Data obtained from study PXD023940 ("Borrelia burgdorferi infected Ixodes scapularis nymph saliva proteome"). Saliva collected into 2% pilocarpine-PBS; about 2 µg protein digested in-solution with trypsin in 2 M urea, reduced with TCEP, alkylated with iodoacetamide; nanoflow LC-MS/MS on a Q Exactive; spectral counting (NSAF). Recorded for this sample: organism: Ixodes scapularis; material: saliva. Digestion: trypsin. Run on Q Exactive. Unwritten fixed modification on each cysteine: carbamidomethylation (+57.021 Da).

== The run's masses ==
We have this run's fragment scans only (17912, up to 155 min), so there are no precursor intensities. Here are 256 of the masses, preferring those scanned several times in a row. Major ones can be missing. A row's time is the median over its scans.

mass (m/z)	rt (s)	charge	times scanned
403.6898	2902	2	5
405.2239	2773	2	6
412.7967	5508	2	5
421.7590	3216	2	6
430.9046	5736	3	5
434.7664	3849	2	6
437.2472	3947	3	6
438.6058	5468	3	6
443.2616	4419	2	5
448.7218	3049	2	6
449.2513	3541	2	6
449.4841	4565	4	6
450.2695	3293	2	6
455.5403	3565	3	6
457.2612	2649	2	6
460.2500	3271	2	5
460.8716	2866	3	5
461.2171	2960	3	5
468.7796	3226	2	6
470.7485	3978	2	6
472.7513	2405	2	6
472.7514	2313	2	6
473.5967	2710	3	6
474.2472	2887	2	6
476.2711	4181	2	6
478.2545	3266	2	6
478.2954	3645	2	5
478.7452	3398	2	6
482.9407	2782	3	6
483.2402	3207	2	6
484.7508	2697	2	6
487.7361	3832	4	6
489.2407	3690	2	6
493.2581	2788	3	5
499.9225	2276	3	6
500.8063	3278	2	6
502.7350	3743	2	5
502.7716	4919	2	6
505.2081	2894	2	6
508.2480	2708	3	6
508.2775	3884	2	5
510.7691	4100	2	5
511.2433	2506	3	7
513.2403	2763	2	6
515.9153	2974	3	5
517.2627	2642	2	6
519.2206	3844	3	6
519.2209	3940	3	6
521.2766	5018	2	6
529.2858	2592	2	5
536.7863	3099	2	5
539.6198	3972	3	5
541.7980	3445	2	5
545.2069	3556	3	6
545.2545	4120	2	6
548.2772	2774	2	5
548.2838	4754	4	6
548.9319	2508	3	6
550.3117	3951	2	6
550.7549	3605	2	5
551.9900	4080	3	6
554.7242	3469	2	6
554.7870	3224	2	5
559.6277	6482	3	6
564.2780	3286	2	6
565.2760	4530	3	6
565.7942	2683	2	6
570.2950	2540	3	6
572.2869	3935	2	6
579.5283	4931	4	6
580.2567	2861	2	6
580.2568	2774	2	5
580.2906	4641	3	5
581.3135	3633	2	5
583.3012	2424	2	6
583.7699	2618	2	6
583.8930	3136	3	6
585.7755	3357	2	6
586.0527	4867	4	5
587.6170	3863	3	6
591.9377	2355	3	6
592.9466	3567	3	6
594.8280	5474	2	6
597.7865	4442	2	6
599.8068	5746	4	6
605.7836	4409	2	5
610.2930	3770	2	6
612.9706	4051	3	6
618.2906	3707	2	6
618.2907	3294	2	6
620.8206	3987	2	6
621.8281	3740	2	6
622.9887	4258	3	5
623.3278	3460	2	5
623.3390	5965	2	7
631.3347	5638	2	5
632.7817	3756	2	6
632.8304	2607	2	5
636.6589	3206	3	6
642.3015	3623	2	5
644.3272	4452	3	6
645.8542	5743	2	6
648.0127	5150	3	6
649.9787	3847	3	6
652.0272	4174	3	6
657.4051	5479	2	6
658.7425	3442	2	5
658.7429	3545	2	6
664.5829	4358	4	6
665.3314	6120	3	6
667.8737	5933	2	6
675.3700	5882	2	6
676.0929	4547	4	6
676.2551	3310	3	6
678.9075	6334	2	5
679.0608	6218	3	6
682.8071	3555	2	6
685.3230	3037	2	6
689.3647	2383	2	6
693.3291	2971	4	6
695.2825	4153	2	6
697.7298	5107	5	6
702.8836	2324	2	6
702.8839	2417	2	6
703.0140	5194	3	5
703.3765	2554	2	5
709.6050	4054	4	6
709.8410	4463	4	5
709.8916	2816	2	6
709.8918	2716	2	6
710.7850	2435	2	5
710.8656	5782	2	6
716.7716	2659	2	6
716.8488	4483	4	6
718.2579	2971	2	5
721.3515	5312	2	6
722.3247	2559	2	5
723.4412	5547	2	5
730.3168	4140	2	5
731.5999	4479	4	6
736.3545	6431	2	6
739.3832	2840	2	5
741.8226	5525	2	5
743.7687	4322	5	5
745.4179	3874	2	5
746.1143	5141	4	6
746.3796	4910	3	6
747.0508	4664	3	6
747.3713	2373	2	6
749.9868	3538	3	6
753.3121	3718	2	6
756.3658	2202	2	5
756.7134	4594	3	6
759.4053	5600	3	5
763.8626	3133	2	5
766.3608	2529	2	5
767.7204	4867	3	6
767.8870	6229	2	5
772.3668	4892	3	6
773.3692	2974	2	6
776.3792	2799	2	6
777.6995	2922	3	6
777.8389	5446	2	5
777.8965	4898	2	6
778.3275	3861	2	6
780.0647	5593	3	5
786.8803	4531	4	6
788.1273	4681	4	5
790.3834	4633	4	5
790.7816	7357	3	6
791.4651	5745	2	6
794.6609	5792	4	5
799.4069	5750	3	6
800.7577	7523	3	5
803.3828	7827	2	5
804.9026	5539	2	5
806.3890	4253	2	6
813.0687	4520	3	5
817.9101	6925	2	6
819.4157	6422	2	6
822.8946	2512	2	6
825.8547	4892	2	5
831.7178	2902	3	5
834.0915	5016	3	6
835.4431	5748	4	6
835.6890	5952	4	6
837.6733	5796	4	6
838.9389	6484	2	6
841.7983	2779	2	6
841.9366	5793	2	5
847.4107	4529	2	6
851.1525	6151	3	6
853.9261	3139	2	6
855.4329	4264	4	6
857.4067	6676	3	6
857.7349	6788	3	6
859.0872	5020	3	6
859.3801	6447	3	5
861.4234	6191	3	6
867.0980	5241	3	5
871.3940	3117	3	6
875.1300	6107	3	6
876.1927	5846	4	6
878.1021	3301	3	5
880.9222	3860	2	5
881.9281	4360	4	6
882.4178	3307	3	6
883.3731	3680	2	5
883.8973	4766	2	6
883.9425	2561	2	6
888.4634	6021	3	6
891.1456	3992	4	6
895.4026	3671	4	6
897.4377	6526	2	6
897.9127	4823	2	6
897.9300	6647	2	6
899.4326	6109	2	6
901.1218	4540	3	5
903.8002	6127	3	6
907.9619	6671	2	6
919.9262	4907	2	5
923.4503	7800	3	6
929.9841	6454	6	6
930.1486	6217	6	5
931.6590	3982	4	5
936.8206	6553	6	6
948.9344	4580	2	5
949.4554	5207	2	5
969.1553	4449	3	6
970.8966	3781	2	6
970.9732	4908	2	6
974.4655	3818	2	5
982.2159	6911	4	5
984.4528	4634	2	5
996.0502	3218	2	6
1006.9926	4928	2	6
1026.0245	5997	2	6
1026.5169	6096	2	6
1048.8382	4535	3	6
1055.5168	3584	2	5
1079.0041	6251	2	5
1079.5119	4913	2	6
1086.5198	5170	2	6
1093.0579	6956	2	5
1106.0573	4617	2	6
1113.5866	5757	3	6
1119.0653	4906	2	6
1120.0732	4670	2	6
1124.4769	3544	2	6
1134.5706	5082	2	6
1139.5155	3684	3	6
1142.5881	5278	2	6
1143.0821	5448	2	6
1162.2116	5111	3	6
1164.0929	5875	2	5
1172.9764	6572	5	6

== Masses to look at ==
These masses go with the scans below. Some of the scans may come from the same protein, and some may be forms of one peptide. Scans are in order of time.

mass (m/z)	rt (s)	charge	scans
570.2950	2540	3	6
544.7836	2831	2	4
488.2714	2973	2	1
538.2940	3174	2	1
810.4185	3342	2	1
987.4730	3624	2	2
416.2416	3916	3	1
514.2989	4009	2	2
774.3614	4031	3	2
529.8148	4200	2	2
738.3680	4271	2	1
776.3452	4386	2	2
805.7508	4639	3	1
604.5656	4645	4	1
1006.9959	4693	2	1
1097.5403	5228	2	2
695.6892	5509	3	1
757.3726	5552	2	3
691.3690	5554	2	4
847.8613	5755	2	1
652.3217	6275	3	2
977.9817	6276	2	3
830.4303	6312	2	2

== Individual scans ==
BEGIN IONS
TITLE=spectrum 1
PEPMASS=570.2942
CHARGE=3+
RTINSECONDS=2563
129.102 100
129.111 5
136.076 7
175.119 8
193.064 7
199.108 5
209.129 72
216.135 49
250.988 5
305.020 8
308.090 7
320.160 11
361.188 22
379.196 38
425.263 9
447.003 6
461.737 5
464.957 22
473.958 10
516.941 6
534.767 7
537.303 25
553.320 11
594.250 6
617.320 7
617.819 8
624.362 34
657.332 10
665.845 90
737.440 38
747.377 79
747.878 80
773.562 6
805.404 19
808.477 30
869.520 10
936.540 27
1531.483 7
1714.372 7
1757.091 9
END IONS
First choice: SKYPCHQALAQHLR, probability 75%
Peak labels:
immonium Y	136.076
y1	175.119
b2-NH3	199.108
b2	216.135
b3-H2O	361.188
b3	379.196
y3	425.263
y9++	537.303
y4	553.320
int PCHQA	594.250
y10++	617.320
y10++ isotope	617.819
y5	624.362
y11-NH3++	657.332
y11++	665.845
y6	737.440
y12++	747.377
y12++ isotope	747.878
y7	808.477
y8	936.540

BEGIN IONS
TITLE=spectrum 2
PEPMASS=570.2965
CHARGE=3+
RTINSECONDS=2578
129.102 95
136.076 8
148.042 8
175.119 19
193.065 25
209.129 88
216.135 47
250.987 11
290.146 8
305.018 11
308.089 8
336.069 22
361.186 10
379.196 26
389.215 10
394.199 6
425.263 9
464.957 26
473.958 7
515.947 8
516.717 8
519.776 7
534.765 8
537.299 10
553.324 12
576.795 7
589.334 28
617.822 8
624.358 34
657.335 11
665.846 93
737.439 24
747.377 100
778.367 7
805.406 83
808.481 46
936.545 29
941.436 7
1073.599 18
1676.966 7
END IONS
First choice: SKYPCHQALAQHLR, probability 75%
Peak labels:
immonium Y	136.076
y1	175.119
b2	216.135
b3-H2O	361.186
b3	379.196
y3	425.263
y9++	537.299
y4	553.324
y5	624.358
y11-NH3++	657.335
y11++	665.846
y6	737.439
y12++	747.377
y7	808.481
y8	936.545
y9	1073.599

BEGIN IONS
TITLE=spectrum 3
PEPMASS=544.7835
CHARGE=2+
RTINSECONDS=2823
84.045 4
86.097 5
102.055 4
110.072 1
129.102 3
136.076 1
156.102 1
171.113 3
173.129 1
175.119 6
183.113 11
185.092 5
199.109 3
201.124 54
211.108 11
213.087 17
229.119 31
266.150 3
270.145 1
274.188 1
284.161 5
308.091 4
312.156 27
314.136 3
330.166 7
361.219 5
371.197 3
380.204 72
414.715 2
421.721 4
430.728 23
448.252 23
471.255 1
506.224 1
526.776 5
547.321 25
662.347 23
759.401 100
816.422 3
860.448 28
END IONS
First choice: EVTPDVSSVR, probability 99%
Protein: Putative conserved secreted protein (A0A4D5RK52)
Peak labels:
immonium E-H2O	84.045
a1	102.055
int TP-CO	171.113
y1	175.119
int PD-CO	185.092
int TP	199.109
a2	201.124
b2-H2O	211.108
int PD	213.087
b2	229.119
y2	274.188
b3-H2O	312.156
int TPD	314.136
b3	330.166
y3	361.219
y7-H2O++	371.197
y7++	380.204
y8-H2O++	421.721
y8++	430.728
y4	448.252
y9-H2O++	471.255
y5	547.321
y6	662.347
y7	759.401
y8	860.448

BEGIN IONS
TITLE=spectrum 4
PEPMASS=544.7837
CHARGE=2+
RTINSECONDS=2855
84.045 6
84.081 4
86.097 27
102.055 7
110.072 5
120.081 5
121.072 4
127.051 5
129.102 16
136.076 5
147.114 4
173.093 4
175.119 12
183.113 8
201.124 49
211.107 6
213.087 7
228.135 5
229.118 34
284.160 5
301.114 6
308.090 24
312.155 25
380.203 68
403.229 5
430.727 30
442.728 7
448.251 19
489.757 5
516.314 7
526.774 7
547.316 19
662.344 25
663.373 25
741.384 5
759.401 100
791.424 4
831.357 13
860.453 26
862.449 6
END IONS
The same precursor as scan 3. Shared peaks include that scan's y1, y4, y5, y6, y7, y7++, y8 and y8++.
First choice: EVTPDVSSVR, probability 99%
Protein: Putative conserved secreted protein (A0A4D5RK52)
Peak labels:
immonium E-H2O	84.045
a1	102.055
y1	175.119
a2	201.124
b2-H2O	211.107
int PD	213.087
b2	229.118
b3-H2O	312.155
y7++	380.203
y8++	430.727
y4	448.251
y5	547.316
y6	662.344
y7-H2O	741.384
y7	759.401
y8	860.453

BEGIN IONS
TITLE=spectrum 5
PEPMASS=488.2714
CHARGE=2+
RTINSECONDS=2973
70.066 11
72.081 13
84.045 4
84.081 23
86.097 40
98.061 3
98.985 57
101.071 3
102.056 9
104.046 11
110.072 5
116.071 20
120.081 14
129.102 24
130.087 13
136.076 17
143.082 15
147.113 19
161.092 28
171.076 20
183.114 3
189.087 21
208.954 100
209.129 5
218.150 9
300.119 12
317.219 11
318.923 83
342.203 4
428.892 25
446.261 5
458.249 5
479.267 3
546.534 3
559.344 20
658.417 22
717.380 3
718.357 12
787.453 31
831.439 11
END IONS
First choice: STEVLEVAK, probability 99%
Protein: Putative conserved secreted protein (A0A4D5RK52)
Peak labels:
immonium V	72.081
immonium E-H2O	84.045
immonium K-NH3	84.081
immonium L/I	86.097
immonium E	102.056
y1-H2O	129.102
y1-NH3	130.087
y1	147.113
a2	161.092
b2-H2O	171.076
b2	189.087
y2	218.150
b3-H2O	300.119
y3	317.219
int EVL	342.203
y4	446.261
prec-H2O++	479.267
y5	559.344
y6	658.417
y7	787.453

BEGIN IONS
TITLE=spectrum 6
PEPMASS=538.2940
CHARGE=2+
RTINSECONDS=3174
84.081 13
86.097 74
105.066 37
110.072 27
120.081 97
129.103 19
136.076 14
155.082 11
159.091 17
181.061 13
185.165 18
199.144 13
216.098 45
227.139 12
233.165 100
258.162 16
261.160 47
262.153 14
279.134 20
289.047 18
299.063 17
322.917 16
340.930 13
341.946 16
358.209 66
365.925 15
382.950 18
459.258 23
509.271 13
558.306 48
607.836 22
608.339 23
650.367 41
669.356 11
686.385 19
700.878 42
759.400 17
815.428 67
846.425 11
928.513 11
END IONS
First choice: FLEQVTPNK, probability 99%
Protein: Secreted salivary gland peptide, putative (8027382, B7PBF4)
Peak labels:
immonium K-NH3	84.081
immonium L/I	86.097
immonium F	120.081
y1-H2O	129.103
a2	233.165
b2	261.160
y3	358.209
y4	459.258
y6-NH3	669.356
y6	686.385
b7	815.428
y8	928.513

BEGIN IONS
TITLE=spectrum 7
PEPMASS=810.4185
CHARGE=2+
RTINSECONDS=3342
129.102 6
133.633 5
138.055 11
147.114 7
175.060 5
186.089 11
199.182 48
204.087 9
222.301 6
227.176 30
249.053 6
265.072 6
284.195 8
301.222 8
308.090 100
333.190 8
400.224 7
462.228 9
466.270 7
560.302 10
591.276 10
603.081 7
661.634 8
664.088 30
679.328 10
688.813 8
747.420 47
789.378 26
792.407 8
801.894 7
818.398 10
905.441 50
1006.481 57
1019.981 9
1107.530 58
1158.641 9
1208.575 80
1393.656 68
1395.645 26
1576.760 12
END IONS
First choice: ILGQTTTSNLEETGR, probability 99%
Protein: ATP synthase subunit alpha (8039213, B7QCK2)
Peak labels:
int GQ	186.089
a2	199.182
b2	227.176
b3	284.195
y3	333.190
y4	462.228
y5	591.276
y13-NH3++	688.813
prec-NH3++	801.894
y7	818.398
y8	905.441
y9	1006.481
y10	1107.530
y11	1208.575
y13	1393.656

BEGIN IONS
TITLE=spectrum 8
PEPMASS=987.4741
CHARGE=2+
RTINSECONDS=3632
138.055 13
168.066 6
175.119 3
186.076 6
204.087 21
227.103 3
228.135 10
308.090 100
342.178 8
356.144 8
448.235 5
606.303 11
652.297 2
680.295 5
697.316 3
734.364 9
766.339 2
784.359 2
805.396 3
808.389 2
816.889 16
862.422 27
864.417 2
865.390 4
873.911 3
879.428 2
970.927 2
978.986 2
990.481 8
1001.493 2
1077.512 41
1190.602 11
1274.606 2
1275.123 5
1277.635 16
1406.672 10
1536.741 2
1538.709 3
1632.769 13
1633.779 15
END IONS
First choice: LNNPEESISQGAQGTCIR, probability 99%
Protein: Secreted protein, putative (IscW_ISCW024710, B7Q5W0)
Peak labels:
y1	175.119
int PE	227.103
b2	228.135
b3	342.178
int PEE	356.144
y3	448.235
y5	606.303
b6-NH3	680.295
b6	697.316
y6	734.364
b7-H2O	766.339
y7	805.396
y15++	816.889
y8	862.422
y16-NH3++	865.390
y16++	873.911
b8-H2O	879.428
y9	990.481
y10	1077.512
y11	1190.602
y12	1277.635
y13	1406.672
y15	1632.769
y15 isotope	1633.779

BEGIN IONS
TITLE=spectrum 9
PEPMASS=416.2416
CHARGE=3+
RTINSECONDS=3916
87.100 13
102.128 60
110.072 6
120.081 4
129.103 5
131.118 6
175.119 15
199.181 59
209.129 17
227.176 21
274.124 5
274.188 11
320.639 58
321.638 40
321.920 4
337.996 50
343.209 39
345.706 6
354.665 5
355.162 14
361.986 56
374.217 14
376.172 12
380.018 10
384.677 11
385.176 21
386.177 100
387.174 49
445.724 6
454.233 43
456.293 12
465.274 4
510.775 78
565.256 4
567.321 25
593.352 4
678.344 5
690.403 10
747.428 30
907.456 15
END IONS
First choice: LLLCGPHLPAR, probability 99%
Protein: Putative conserved secreted protein (A0A4D5RK52)
Peak labels:
immonium H	110.072
y1	175.119
a2	199.181
b2	227.176
int LC	274.124
y3	343.209
y6++	345.706
y7++	374.217
y8-NH3++	445.724
y8++	454.233
y4	456.293
y9++	510.775
y10++	567.321
y5	593.352
y6	690.403
y7	747.428
y8	907.456

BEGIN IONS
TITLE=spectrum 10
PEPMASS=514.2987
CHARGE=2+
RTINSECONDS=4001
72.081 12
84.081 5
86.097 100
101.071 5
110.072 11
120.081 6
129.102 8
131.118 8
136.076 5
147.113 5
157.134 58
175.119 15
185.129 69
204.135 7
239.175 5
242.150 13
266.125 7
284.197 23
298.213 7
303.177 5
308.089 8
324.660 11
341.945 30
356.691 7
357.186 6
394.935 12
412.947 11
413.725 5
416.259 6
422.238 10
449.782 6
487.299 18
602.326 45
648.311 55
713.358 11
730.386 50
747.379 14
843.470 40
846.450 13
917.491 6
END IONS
First choice: ALLQDALQR, probability 99%
Protein: Putative conserved secreted protein (A0A4D5RK52)
Peak labels:
immonium L/I	86.097
immonium Q	101.071
a2	157.134
y1	175.119
b2	185.129
int LQ	242.150
b3	298.213
y2	303.177
y6-H2O++	356.691
y6-NH3++	357.186
y7-NH3++	413.725
y3	416.259
y7++	422.238
y4	487.299
y5	602.326
y6-NH3	713.358
y6	730.386
y7	843.470

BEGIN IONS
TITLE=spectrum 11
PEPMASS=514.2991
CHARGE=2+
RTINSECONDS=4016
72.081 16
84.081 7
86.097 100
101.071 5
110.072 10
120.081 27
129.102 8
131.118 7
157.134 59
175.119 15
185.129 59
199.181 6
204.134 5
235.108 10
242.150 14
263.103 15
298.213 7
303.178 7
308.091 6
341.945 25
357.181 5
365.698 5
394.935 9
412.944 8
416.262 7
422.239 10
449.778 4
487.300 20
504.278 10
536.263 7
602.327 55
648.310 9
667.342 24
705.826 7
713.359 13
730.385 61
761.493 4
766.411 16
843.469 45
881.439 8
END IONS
Same precursor as scan 10 and at about the same time. Shared peaks include scan 10's y1, y2, y3, y4, y5, y6, y7 and y7++.
First choice: ALLQDALQR, probability 99%
Protein: Putative conserved secreted protein (A0A4D5RK52)
Peak labels:
immonium L/I	86.097
immonium Q	101.071
a2	157.134
y1	175.119
b2	185.129
int LQ	242.150
b3	298.213
y2	303.178
y6-NH3++	357.181
y6++	365.698
y3	416.262
y7++	422.239
y4	487.300
y5	602.327
y6-NH3	713.359
y6	730.385
y7	843.469

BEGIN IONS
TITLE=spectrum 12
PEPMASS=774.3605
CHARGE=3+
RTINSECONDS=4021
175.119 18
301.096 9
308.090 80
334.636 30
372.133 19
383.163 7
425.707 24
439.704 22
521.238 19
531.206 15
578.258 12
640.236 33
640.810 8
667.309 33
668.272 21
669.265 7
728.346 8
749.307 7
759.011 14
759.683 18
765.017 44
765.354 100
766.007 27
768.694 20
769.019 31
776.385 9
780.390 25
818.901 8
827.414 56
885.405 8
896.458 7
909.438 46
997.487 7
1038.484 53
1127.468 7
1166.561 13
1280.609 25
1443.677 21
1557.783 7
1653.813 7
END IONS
First choice: none found

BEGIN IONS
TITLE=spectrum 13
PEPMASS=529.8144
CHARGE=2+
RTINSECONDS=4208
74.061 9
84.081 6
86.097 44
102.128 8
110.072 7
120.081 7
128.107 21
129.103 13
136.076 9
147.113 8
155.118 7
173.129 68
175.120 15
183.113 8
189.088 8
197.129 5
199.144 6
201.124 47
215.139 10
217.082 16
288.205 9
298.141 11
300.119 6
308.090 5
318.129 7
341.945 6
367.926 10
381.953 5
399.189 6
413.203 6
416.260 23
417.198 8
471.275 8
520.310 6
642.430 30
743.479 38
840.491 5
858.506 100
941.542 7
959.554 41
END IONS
First choice: VTDTLIQLR, probability 99%
Protein: Putative conserved secreted protein (A0A4D5RK52)
Peak labels:
immonium T	74.061
immonium L/I	86.097
a2	173.129
y1	175.120
b2-H2O	183.113
int TD-CO	189.088
int TL-H2O	197.129
b2	201.124
int TL	215.139
int TD	217.082
y2	288.205
b3-H2O	298.141
int TDT-H2O	300.119
int TDT	318.129
b4-H2O	399.189
y3	416.260
b4	417.198
y8-H2O++	471.275
y5	642.430
y6	743.479
y7-H2O	840.491
y7	858.506
y8-H2O	941.542
y8	959.554

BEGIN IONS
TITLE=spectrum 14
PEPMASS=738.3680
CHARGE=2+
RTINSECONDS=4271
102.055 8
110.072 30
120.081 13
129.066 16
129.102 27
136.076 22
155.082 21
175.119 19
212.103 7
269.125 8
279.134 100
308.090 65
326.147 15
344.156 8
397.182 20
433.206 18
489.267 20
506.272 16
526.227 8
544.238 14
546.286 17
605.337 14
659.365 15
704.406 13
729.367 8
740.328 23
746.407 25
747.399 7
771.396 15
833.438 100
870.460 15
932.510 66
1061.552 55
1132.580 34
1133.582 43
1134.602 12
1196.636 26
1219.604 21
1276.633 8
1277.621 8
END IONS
First choice: AGAGSAEVSSILEER, probability 99%
Protein: ATP synthase subunit alpha (8039213, B7QCK2)
Peak labels:
immonium E	102.055
b2	129.066
y1	175.119
b5-H2O	326.147
b5	344.156
b6-H2O	397.182
y3	433.206
b7-H2O	526.227
b7	544.238
y4	546.286
y5	659.365
prec-H2O++	729.367
y6	746.407
y7	833.438
y8	932.510
y9	1061.552
y10	1132.580
y10 isotope	1133.582
y11	1219.604
y12	1276.633

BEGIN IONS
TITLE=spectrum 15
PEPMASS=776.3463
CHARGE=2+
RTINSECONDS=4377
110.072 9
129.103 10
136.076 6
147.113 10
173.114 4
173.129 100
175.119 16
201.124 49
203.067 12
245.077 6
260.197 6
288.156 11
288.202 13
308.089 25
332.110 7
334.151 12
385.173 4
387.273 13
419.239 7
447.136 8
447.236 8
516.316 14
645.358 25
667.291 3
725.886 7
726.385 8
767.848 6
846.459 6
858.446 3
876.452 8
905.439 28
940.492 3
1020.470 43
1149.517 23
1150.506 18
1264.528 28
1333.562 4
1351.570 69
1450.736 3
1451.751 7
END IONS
First choice: SLSDEDEMEEVIR, probability 99%
Protein: Secreted salivary gland peptide, putative (8027382, B7PBF4)
Peak labels:
a2	173.129
y1	175.119
b2	201.124
int SD	203.067
int DE	245.077
b3	288.156
y2	288.202
int SDE	332.110
b4-H2O	385.173
y3	387.273
int SDED	447.136
y4	516.316
y5	645.358
y7	905.439
y8	1020.470
y9	1149.517
y10	1264.528
y11-H2O	1333.562
y11	1351.570

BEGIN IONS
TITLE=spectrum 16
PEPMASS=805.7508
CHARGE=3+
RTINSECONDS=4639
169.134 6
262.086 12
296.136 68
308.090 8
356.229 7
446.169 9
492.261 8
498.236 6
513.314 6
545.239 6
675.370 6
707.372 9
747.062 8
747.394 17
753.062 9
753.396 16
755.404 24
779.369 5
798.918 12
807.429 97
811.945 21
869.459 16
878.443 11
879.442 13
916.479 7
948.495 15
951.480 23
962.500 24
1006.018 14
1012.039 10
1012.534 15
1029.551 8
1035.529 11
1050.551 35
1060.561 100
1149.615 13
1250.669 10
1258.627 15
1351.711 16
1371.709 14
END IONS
First choice: TGHPVWDLPGVVACEQRPLAGR, probability 90%
Protein: Putative conserved secreted protein (A0A4D5RK52)
Peak labels:
b3	296.136
b5	492.261
int PVWD	498.236
y5	513.314
y19+++	707.372
y20+++	753.062
y20+++ isotope	753.396
y14++	755.404
y15++	811.945
y16++	869.459
y17++	962.500
y18++	1012.039
y18++ isotope	1012.534
y19++	1060.561

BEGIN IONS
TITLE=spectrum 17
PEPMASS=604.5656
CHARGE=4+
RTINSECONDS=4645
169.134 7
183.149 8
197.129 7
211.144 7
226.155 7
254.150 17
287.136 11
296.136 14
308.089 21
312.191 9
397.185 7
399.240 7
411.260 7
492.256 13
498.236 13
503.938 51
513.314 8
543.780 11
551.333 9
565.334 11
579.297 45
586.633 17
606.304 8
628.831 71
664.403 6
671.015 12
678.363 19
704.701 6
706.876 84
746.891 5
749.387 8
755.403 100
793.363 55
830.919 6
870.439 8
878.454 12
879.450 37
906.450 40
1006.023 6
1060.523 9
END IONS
Same neutral mass as scan 16, at another charge and at about the same time. Shared peaks include that scan's b3, b5, y5 and y14++.
First choice: TGHPVWDLPGVVACEQRPLAGR, probability 99%
Protein: Putative conserved secreted protein (A0A4D5RK52)
Peak labels:
int PV-CO	169.134
int LP-CO	183.149
int PV	197.129
int LP	211.144
int PGV	254.150
b3	296.136
b7++	397.185
y7++	399.240
b5	492.256
int PVWD	498.236
y14+++	503.938
y5	513.314
y9++	543.780
y10++	579.297
y11++	628.831
y12++	678.363
y13++	706.876
y14-NH3++	746.891
y14++	755.403
b7	793.363
a8	878.454
b8	906.450
b10	1060.523

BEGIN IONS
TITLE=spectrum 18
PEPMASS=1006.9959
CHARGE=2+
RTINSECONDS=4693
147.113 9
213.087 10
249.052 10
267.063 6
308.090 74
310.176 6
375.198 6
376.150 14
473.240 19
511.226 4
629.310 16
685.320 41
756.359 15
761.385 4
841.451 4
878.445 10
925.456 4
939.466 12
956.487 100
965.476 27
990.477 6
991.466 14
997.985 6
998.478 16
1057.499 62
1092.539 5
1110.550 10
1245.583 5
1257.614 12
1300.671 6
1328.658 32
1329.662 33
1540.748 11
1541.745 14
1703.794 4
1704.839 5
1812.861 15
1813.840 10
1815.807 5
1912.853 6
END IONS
First choice: RPYPDIVDPGFAPDYYK, probability 99%
Protein: Putative conserved secreted protein (A0A4D5RMJ3)
Peak labels:
y1	147.113
int PD	213.087
y2	310.176
int YPD	376.150
y3	473.240
b5	629.310
y5	685.320
y6	756.359
b7	841.451
b8-NH3	939.466
b8	956.487
prec-H2O++	997.985
prec-NH3++	998.478
y9	1057.499
b10-H2O	1092.539
b10	1110.550
b11	1257.614
a12	1300.671
b12	1328.658
b12 isotope	1329.662
b14	1540.748
b14 isotope	1541.745
b15	1703.794

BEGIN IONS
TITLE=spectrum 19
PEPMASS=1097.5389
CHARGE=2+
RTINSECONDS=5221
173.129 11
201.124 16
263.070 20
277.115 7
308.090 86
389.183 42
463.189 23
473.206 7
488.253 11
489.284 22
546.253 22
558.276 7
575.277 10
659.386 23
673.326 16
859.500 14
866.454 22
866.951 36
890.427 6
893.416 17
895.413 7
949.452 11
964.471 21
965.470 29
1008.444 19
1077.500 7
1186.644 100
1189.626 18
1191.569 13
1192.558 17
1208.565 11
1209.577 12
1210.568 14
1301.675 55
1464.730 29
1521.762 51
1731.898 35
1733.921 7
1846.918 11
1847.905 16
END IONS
First choice: TVM[+15.9949]DPLGYDPTESLGITNVR, probability 99%
Protein: Fibronectin type-III domain-containing protein (A0A4D5S4Z8)
Peak labels:
a2	173.129
b2	201.124
int M[+15.9949]D	263.070
b4	463.189
int M[+15.9949]DPL	473.206
y4	489.284
y6	659.386
b6	673.326
y8	859.500
y16++	866.454
y16++ isotope	866.951
b8	893.416
b9	1008.444
y11	1186.644
y12	1301.675
y13	1464.730
y14	1521.762
y16	1731.898
y17	1846.918

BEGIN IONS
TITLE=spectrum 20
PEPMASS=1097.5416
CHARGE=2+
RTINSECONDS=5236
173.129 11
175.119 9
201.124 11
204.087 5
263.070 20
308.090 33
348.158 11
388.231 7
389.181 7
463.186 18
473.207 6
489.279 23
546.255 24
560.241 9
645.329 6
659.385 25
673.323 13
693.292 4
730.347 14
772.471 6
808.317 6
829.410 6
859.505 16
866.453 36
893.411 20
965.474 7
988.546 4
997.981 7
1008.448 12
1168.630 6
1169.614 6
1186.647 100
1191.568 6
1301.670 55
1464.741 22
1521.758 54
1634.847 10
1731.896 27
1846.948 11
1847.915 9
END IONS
Same precursor as scan 19 and at about the same time. The peaks in common include that scan's y6, y8, y11, y12, y13, y14, y16 and y16++.
First choice: TVM[+15.9949]DPLGYDPTESLGITNVR, probability 99%
Protein: Fibronectin type-III domain-containing protein (A0A4D5S4Z8)
Peak labels:
a2	173.129
y1	175.119
b2	201.124
int M[+15.9949]D	263.070
b3	348.158
y3	388.231
b4	463.186
int M[+15.9949]DPL	473.207
y4	489.279
int PLGYD	546.255
b5	560.241
a6	645.329
y6	659.385
b6	673.323
b7	730.347
y7	772.471
b8-CH4SO	829.410
y8	859.505
y16++	866.453
b8	893.411
y9	988.546
b9	1008.448
y11-H2O	1168.630
y11-NH3	1169.614
y11	1186.647
y12	1301.670
y13	1464.741
y14	1521.758
y15	1634.847
y16	1731.896

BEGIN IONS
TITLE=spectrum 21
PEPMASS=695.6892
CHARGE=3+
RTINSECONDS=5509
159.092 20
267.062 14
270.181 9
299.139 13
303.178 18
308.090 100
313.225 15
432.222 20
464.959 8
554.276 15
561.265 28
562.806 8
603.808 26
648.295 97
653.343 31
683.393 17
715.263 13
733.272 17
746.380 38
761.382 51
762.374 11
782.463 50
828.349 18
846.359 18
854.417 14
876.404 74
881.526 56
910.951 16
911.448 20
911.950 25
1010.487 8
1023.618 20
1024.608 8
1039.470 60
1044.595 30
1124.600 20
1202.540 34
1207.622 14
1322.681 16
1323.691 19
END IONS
First choice: KALPWSVVYYDLSEEQR at M+2, probability 99%
Protein: Putative conserved secreted protein (A0A4D5RK52)
Peak labels:
immonium W	159.092
y2	303.178
b3	313.225
y3	432.222
y4	561.265
y5	648.295
b6	683.393
y6	761.382
b7	782.463
y7	876.404
b8	881.526
y8	1039.470
b9	1044.595
y9	1202.540
b11	1322.681
b11 isotope	1323.691

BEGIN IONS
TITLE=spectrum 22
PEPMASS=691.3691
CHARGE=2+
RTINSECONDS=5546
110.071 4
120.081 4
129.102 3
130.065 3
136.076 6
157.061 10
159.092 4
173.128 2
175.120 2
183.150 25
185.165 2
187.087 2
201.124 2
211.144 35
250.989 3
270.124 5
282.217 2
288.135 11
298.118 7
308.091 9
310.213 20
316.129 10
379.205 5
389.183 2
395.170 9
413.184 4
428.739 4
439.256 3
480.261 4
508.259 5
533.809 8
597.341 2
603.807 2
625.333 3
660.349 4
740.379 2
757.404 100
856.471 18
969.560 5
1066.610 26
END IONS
First choice: EWPIVPGPMSLR, probability 99%
Protein: Putative conserved secreted protein (A0A4D5RK52)
Peak labels:
immonium W	159.092
int SL-CO	173.128
y1	175.120
int PI-CO	183.150
int SL	201.124
int PI	211.144
a2	288.135
b2-H2O	298.118
int PIV	310.213
b2	316.129
y7++	379.205
b3-H2O	395.170
b3	413.184
y8++	428.739
b4-H2O	508.259
y10++	533.809
a5	597.341
b5	625.333
y6	660.349
y7-NH3	740.379
y7	757.404
y8	856.471
y9	969.560
y10	1066.610

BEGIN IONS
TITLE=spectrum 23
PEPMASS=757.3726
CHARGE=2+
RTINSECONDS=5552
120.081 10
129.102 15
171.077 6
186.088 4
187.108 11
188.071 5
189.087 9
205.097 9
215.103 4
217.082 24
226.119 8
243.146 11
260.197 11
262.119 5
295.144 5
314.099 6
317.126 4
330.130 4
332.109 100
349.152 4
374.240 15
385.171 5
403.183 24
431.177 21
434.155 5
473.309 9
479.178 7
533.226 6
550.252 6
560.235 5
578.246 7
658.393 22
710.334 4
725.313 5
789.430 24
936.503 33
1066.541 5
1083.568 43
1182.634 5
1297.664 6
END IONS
First choice: TDDVFFMGQVNKL, probability 75%
Peak labels:
immonium F	120.081
int GQ	186.088
int DV-CO	187.108
a2	189.087
int DV	215.103
b2	217.082
int NK	243.146
y2	260.197
int FF	295.144
b3-H2O	314.099
int MGQ	317.126
int DDV	330.130
b3	332.109
y3	374.240
a4	403.183
b4	431.177
y4	473.309
a5	550.252
b5-H2O	560.235
b5	578.246
y6	658.393
b6	725.313
y7	789.430
y8	936.503
y9-NH3	1066.541
y9	1083.568
y10	1182.634
y11	1297.664

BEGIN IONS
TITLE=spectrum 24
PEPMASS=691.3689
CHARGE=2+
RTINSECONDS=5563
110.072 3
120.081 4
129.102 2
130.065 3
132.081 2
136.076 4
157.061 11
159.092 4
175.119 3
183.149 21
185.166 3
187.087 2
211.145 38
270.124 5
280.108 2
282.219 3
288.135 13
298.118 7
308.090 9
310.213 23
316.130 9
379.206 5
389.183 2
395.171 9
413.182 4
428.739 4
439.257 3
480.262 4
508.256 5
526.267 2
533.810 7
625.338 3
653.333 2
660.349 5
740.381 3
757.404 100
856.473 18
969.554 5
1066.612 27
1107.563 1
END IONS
Same precursor as scan 22 and at about the same time. The peaks in common include that scan's y6, y7, y7++, y8, y8++, y9, y10 and y10++.
First choice: EWPIVPGPMSLR, probability 99%
Protein: Putative conserved secreted protein (A0A4D5RK52)
Peak labels:
immonium W	159.092
y1	175.119
int PI-CO	183.149
int PI	211.145
a2	288.135
b2-H2O	298.118
int PIV	310.213
b2	316.130
y7++	379.206
b3-H2O	395.171
b3	413.182
y8++	428.739
b4-H2O	508.256
b4	526.267
y10++	533.810
b5	625.338
y6	660.349
y7-NH3	740.381
y7	757.404
y8	856.473
y9	969.554
y10	1066.612

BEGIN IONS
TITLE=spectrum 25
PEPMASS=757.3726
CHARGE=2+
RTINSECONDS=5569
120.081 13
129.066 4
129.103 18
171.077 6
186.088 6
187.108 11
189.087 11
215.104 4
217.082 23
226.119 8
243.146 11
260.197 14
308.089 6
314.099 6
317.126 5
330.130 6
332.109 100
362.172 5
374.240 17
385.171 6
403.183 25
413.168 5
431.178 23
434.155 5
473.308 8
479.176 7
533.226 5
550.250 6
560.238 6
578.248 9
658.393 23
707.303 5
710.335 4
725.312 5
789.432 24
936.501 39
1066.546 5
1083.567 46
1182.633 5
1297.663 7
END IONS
First choice: TDDVFFMGQVNKL, probability 75%
Peak labels:
immonium F	120.081
int GQ	186.088
int DV-CO	187.108
a2	189.087
int DV	215.104
b2	217.082
int NK	243.146
y2	260.197
b3-H2O	314.099
int MGQ	317.126
int DDV	330.130
b3	332.109
int DVF	362.172
y3	374.240
a4	403.183
b4-H2O	413.168
b4	431.178
y4	473.308
a5	550.250
b5-H2O	560.238
b5	578.248
y6	658.393
b6-H2O	707.303
b6	725.312
y7	789.432
y8	936.501
y9-NH3	1066.546
y9	1083.567
y10	1182.633
y11	1297.663

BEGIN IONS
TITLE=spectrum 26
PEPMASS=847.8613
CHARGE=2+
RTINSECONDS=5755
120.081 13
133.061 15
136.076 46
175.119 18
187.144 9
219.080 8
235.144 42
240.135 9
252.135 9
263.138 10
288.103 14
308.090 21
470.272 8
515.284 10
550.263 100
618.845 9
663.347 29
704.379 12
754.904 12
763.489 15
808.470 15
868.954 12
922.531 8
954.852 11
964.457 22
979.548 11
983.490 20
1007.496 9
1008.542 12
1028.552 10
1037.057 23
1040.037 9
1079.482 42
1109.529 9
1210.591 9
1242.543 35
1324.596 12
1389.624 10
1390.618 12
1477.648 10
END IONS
First choice: MSSFYDDWLPYDR, probability 99%
Protein: Fibronectin type-III domain-containing protein (A0A4D5S4Z8)
Peak labels:
immonium F	120.081
immonium Y	136.076
y1	175.119
b2	219.080
b3-H2O	288.103
y4	550.263
y5	663.347
y7	964.457
y8	1079.482
y9	1242.543
y10	1389.624
y10 isotope	1390.618

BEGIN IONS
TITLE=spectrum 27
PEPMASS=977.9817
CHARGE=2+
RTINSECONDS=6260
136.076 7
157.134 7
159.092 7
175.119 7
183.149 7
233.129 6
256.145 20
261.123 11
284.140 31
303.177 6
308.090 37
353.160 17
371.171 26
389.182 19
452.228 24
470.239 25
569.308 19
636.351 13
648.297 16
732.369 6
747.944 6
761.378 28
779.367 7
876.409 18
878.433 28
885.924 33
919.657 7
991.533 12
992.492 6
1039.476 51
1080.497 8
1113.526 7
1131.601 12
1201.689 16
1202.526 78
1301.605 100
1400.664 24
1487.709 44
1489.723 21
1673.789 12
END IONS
First choice: ALPWSVVYYDLSEEQR, probability 99%
Protein: Putative conserved secreted protein (A0A4D5RK52)
Peak labels:
immonium Y	136.076
a2	157.134
immonium W	159.092
y1	175.119
int PW-CO	256.145
int PW	284.140
y2	303.177
int PWS-H2O	353.160
int PWS	371.171
int PWSV	470.239
int PWSVV	569.308
b6-H2O	636.351
y5	648.297
int PWSVVY	732.369
y6	761.378
y7	876.409
y14++	885.924
y8	1039.476
y9	1202.526
y10	1301.605
y11	1400.664
y12	1487.709
y13	1673.789

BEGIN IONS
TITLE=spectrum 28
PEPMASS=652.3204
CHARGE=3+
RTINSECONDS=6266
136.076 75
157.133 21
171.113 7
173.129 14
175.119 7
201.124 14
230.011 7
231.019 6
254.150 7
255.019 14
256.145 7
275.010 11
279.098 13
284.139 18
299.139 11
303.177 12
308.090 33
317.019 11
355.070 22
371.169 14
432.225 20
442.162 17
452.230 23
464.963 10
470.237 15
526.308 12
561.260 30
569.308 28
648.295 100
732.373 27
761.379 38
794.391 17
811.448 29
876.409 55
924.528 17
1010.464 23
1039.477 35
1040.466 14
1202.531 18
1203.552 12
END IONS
The same neutral mass as scan 27, at another charge and at about the same time. Shared peaks include that scan's y1, y2, y5, y6, y7, y8 and y9.
First choice: ALPWSVVYYDLSEEQR, probability 90%
Protein: Putative conserved secreted protein (A0A4D5RK52)
Peak labels:
immonium Y	136.076
a2	157.133
int LS-CO	173.129
y1	175.119
int LS	201.124
int PW-CO	256.145
int YD	279.098
int PW	284.139
y2	303.177
int PWS	371.169
y3	432.225
int YYD	442.162
int PWSV	470.237
y4	561.260
int PWSVV	569.308
y5	648.295
int PWSVVY	732.373
y6	761.379
y7	876.409
y8	1039.477
y9	1202.531

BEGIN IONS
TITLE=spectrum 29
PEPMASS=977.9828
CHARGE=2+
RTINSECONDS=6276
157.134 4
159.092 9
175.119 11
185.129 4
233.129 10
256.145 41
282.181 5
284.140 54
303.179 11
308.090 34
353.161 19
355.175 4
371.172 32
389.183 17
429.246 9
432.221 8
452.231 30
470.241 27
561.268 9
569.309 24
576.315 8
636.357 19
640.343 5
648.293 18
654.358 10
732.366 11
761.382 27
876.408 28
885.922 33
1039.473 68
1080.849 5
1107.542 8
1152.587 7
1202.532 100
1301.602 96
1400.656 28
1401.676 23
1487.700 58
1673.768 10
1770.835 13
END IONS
Same precursor as scan 27 and at about the same time. The peaks in common include scan 27's y7, y8, y9, y10, y11, y12, y13 and y14++.
First choice: ALPWSVVYYDLSEEQR, probability 99%
Protein: Putative conserved secreted protein (A0A4D5RK52)
Peak labels:
a2	157.134
immonium W	159.092
y1	175.119
b2	185.129
int PW-CO	256.145
b3	282.181
int PW	284.140
y2	303.179
int PWS-H2O	353.161
int PWS	371.172
y3	432.221
int PWSV	470.241
y4	561.268
int PWSVV	569.309
b6-H2O	636.357
y5	648.293
b6	654.358
y6	761.382
y7	876.408
y14++	885.922
y8	1039.473
y9	1202.532
y10	1301.602
y11	1400.656
y12	1487.700
y13	1673.768
y14	1770.835

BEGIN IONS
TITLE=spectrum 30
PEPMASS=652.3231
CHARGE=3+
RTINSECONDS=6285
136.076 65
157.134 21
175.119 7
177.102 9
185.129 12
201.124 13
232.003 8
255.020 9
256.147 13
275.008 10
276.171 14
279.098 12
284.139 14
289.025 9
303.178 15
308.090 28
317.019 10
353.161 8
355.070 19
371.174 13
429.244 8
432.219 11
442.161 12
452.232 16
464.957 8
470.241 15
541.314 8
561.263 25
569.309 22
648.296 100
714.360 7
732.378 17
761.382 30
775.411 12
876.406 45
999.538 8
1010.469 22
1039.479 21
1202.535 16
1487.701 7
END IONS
The same neutral mass as scan 27, at another charge and at about the same time. The peaks in common include that scan's y1, y2, y5, y6, y7, y8, y9 and y12.
First choice: ALPWSVVYYDLSEEQR, probability 99%
Protein: Putative conserved secreted protein (A0A4D5RK52)
Peak labels:
immonium Y	136.076
a2	157.134
y1	175.119
b2	185.129
int LS	201.124
int PW-CO	256.147
int YD	279.098
int PW	284.139
y2	303.178
int PWS-H2O	353.161
int PWS	371.174
y3	432.219
int YYD	442.161
int PWSV	470.241
y4	561.263
int PWSVV	569.309
y5	648.296
y6	761.382
y7	876.406
y8	1039.479
y9	1202.535
y12	1487.701

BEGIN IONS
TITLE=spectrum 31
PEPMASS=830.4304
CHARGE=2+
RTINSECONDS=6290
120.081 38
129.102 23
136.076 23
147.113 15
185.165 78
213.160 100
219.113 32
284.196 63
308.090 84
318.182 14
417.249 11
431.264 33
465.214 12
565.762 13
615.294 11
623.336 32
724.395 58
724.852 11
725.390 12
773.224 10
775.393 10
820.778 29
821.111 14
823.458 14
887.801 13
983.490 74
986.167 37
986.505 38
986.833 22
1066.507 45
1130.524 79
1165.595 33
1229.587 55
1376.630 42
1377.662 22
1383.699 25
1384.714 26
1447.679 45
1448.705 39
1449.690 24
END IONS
First choice: IVAFVM[+15.9949]CVTSEFLK, probability 99%
Protein: Secreted salivary gland peptide, putative (8027382, B7PBF4)
Peak labels:
immonium F	120.081
y1-H2O	129.102
y1	147.113
a2	185.165
b2	213.160
int AF	219.113
b3	284.196
int VAF	318.182
int VAFV	417.249
b4	431.264
int AFVM[+15.9949]	465.214
y9++	565.762
y10++	615.294
y5	623.336
y6	724.395
y7	823.458
y8	983.490
y9	1130.524
y10-CH4SO	1165.595
y10	1229.587
y12-CH4SO	1383.699
y12-CH4SO isotope	1384.714
y12	1447.679

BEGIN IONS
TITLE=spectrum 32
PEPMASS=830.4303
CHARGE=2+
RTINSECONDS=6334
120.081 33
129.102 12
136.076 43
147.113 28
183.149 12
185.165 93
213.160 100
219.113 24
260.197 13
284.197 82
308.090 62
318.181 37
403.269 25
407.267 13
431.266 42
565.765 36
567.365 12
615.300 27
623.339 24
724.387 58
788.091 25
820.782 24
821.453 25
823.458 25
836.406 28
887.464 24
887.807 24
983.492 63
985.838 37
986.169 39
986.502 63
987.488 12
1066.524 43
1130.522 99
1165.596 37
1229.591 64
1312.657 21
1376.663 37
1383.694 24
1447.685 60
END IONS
Same precursor as scan 31. The peaks in common include that scan's y6, y7, y8, y9, y9++, y10, y10++ and y12.
First choice: IVAFVM[+15.9949]CVTSEFLK, probability 99%
Protein: Secreted salivary gland peptide, putative (8027382, B7PBF4)
Peak labels:
immonium F	120.081
y1-H2O	129.102
y1	147.113
a2	185.165
b2	213.160
int AF	219.113
y2	260.197
b3	284.197
int VAF	318.181
a4	403.269
y3	407.267
b4	431.266
y9++	565.765
y10++	615.300
y5	623.339
y6	724.387
y7	823.458
y8	983.492
y9-CH4SO	1066.524
y9	1130.522
y10-CH4SO	1165.596
y10	1229.591
y11-CH4SO	1312.657
y11	1376.663
y12-CH4SO	1383.694
y12	1447.685

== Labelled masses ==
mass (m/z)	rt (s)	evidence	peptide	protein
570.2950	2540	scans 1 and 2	SKYPCHQALAQHLR (uncertain)	-
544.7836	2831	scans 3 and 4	EVTPDVSSVR	Putative conserved secreted protein (A0A4D5RK52)
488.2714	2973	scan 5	STEVLEVAK	Putative conserved secreted protein (A0A4D5RK52)
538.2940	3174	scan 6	FLEQVTPNK	Secreted salivary gland peptide, putative (B7PBF4)
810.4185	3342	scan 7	ILGQTTTSNLEETGR	ATP synthase subunit alpha (B7QCK2)
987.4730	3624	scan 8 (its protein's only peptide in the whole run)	LNNPEESISQGAQGTCIR	Secreted protein, putative (B7Q5W0) (rests on one peptide)
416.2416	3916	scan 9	LLLCGPHLPAR	Putative conserved secreted protein (A0A4D5RK52)
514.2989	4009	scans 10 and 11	ALLQDALQR	Putative conserved secreted protein (A0A4D5RK52)
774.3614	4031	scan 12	unassigned	-
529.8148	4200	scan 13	VTDTLIQLR	Putative conserved secreted protein (A0A4D5RK52)
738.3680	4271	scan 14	AGAGSAEVSSILEER	ATP synthase subunit alpha (B7QCK2)
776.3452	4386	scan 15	SLSDEDEMEEVIR	Secreted salivary gland peptide, putative (B7PBF4)
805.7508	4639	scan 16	TGHPVWDLPGVVACEQRPLAGR	Putative conserved secreted protein (A0A4D5RK52)
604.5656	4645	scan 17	TGHPVWDLPGVVACEQRPLAGR	Putative conserved secreted protein (A0A4D5RK52)
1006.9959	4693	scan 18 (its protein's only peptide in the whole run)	RPYPDIVDPGFAPDYYK	Putative conserved secreted protein (A0A4D5RMJ3) (rests on one peptide)
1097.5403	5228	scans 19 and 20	TVM[+15.9949]DPLGYDPTESLGITNVR	Fibronectin type-III domain-containing protein (A0A4D5S4Z8)
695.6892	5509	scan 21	KALPWSVVYYDLSEEQR at M+2	Putative conserved secreted protein (A0A4D5RK52)
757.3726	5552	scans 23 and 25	TDDVFFMGQVNKL (uncertain)	-
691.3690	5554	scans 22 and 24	EWPIVPGPMSLR	Putative conserved secreted protein (A0A4D5RK52)
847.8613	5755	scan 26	MSSFYDDWLPYDR	Fibronectin type-III domain-containing protein (A0A4D5S4Z8)
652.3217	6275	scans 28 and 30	ALPWSVVYYDLSEEQR	Putative conserved secreted protein (A0A4D5RK52)
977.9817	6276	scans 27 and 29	ALPWSVVYYDLSEEQR	Putative conserved secreted protein (A0A4D5RK52)
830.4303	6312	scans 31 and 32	IVAFVM[+15.9949]CVTSEFLK	Secreted salivary gland peptide, putative (B7PBF4)

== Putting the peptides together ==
- Scans 3, 4, 5, 9, 10, 11, 13, 16, 17, 21, 22, 24, 27, 28, 29 and 30: 9 peptides of Putative conserved secreted protein (A0A4D5RK52). These scans cover residues 20-29, 38-46, 99-107, 178-188, 228-253, 270-291 and 378-389 of its 405 residues.
- Scans 6, 15, 31 and 32: 3 peptides of Secreted salivary gland peptide, putative (8027382, B7PBF4). These scans cover residues 26-38, 79-87 and 97-110 of its 114 residues.
- Scans 7 and 14: 2 peptides of ATP synthase subunit alpha (8039213, B7QCK2). These scans cover residues 46-75 of its 555 residues.
- Scans 19, 20 and 26: 2 peptides of Fibronectin type-III domain-containing protein (A0A4D5S4Z8). These scans cover residues 24-43 and 205-217 of its 260 residues.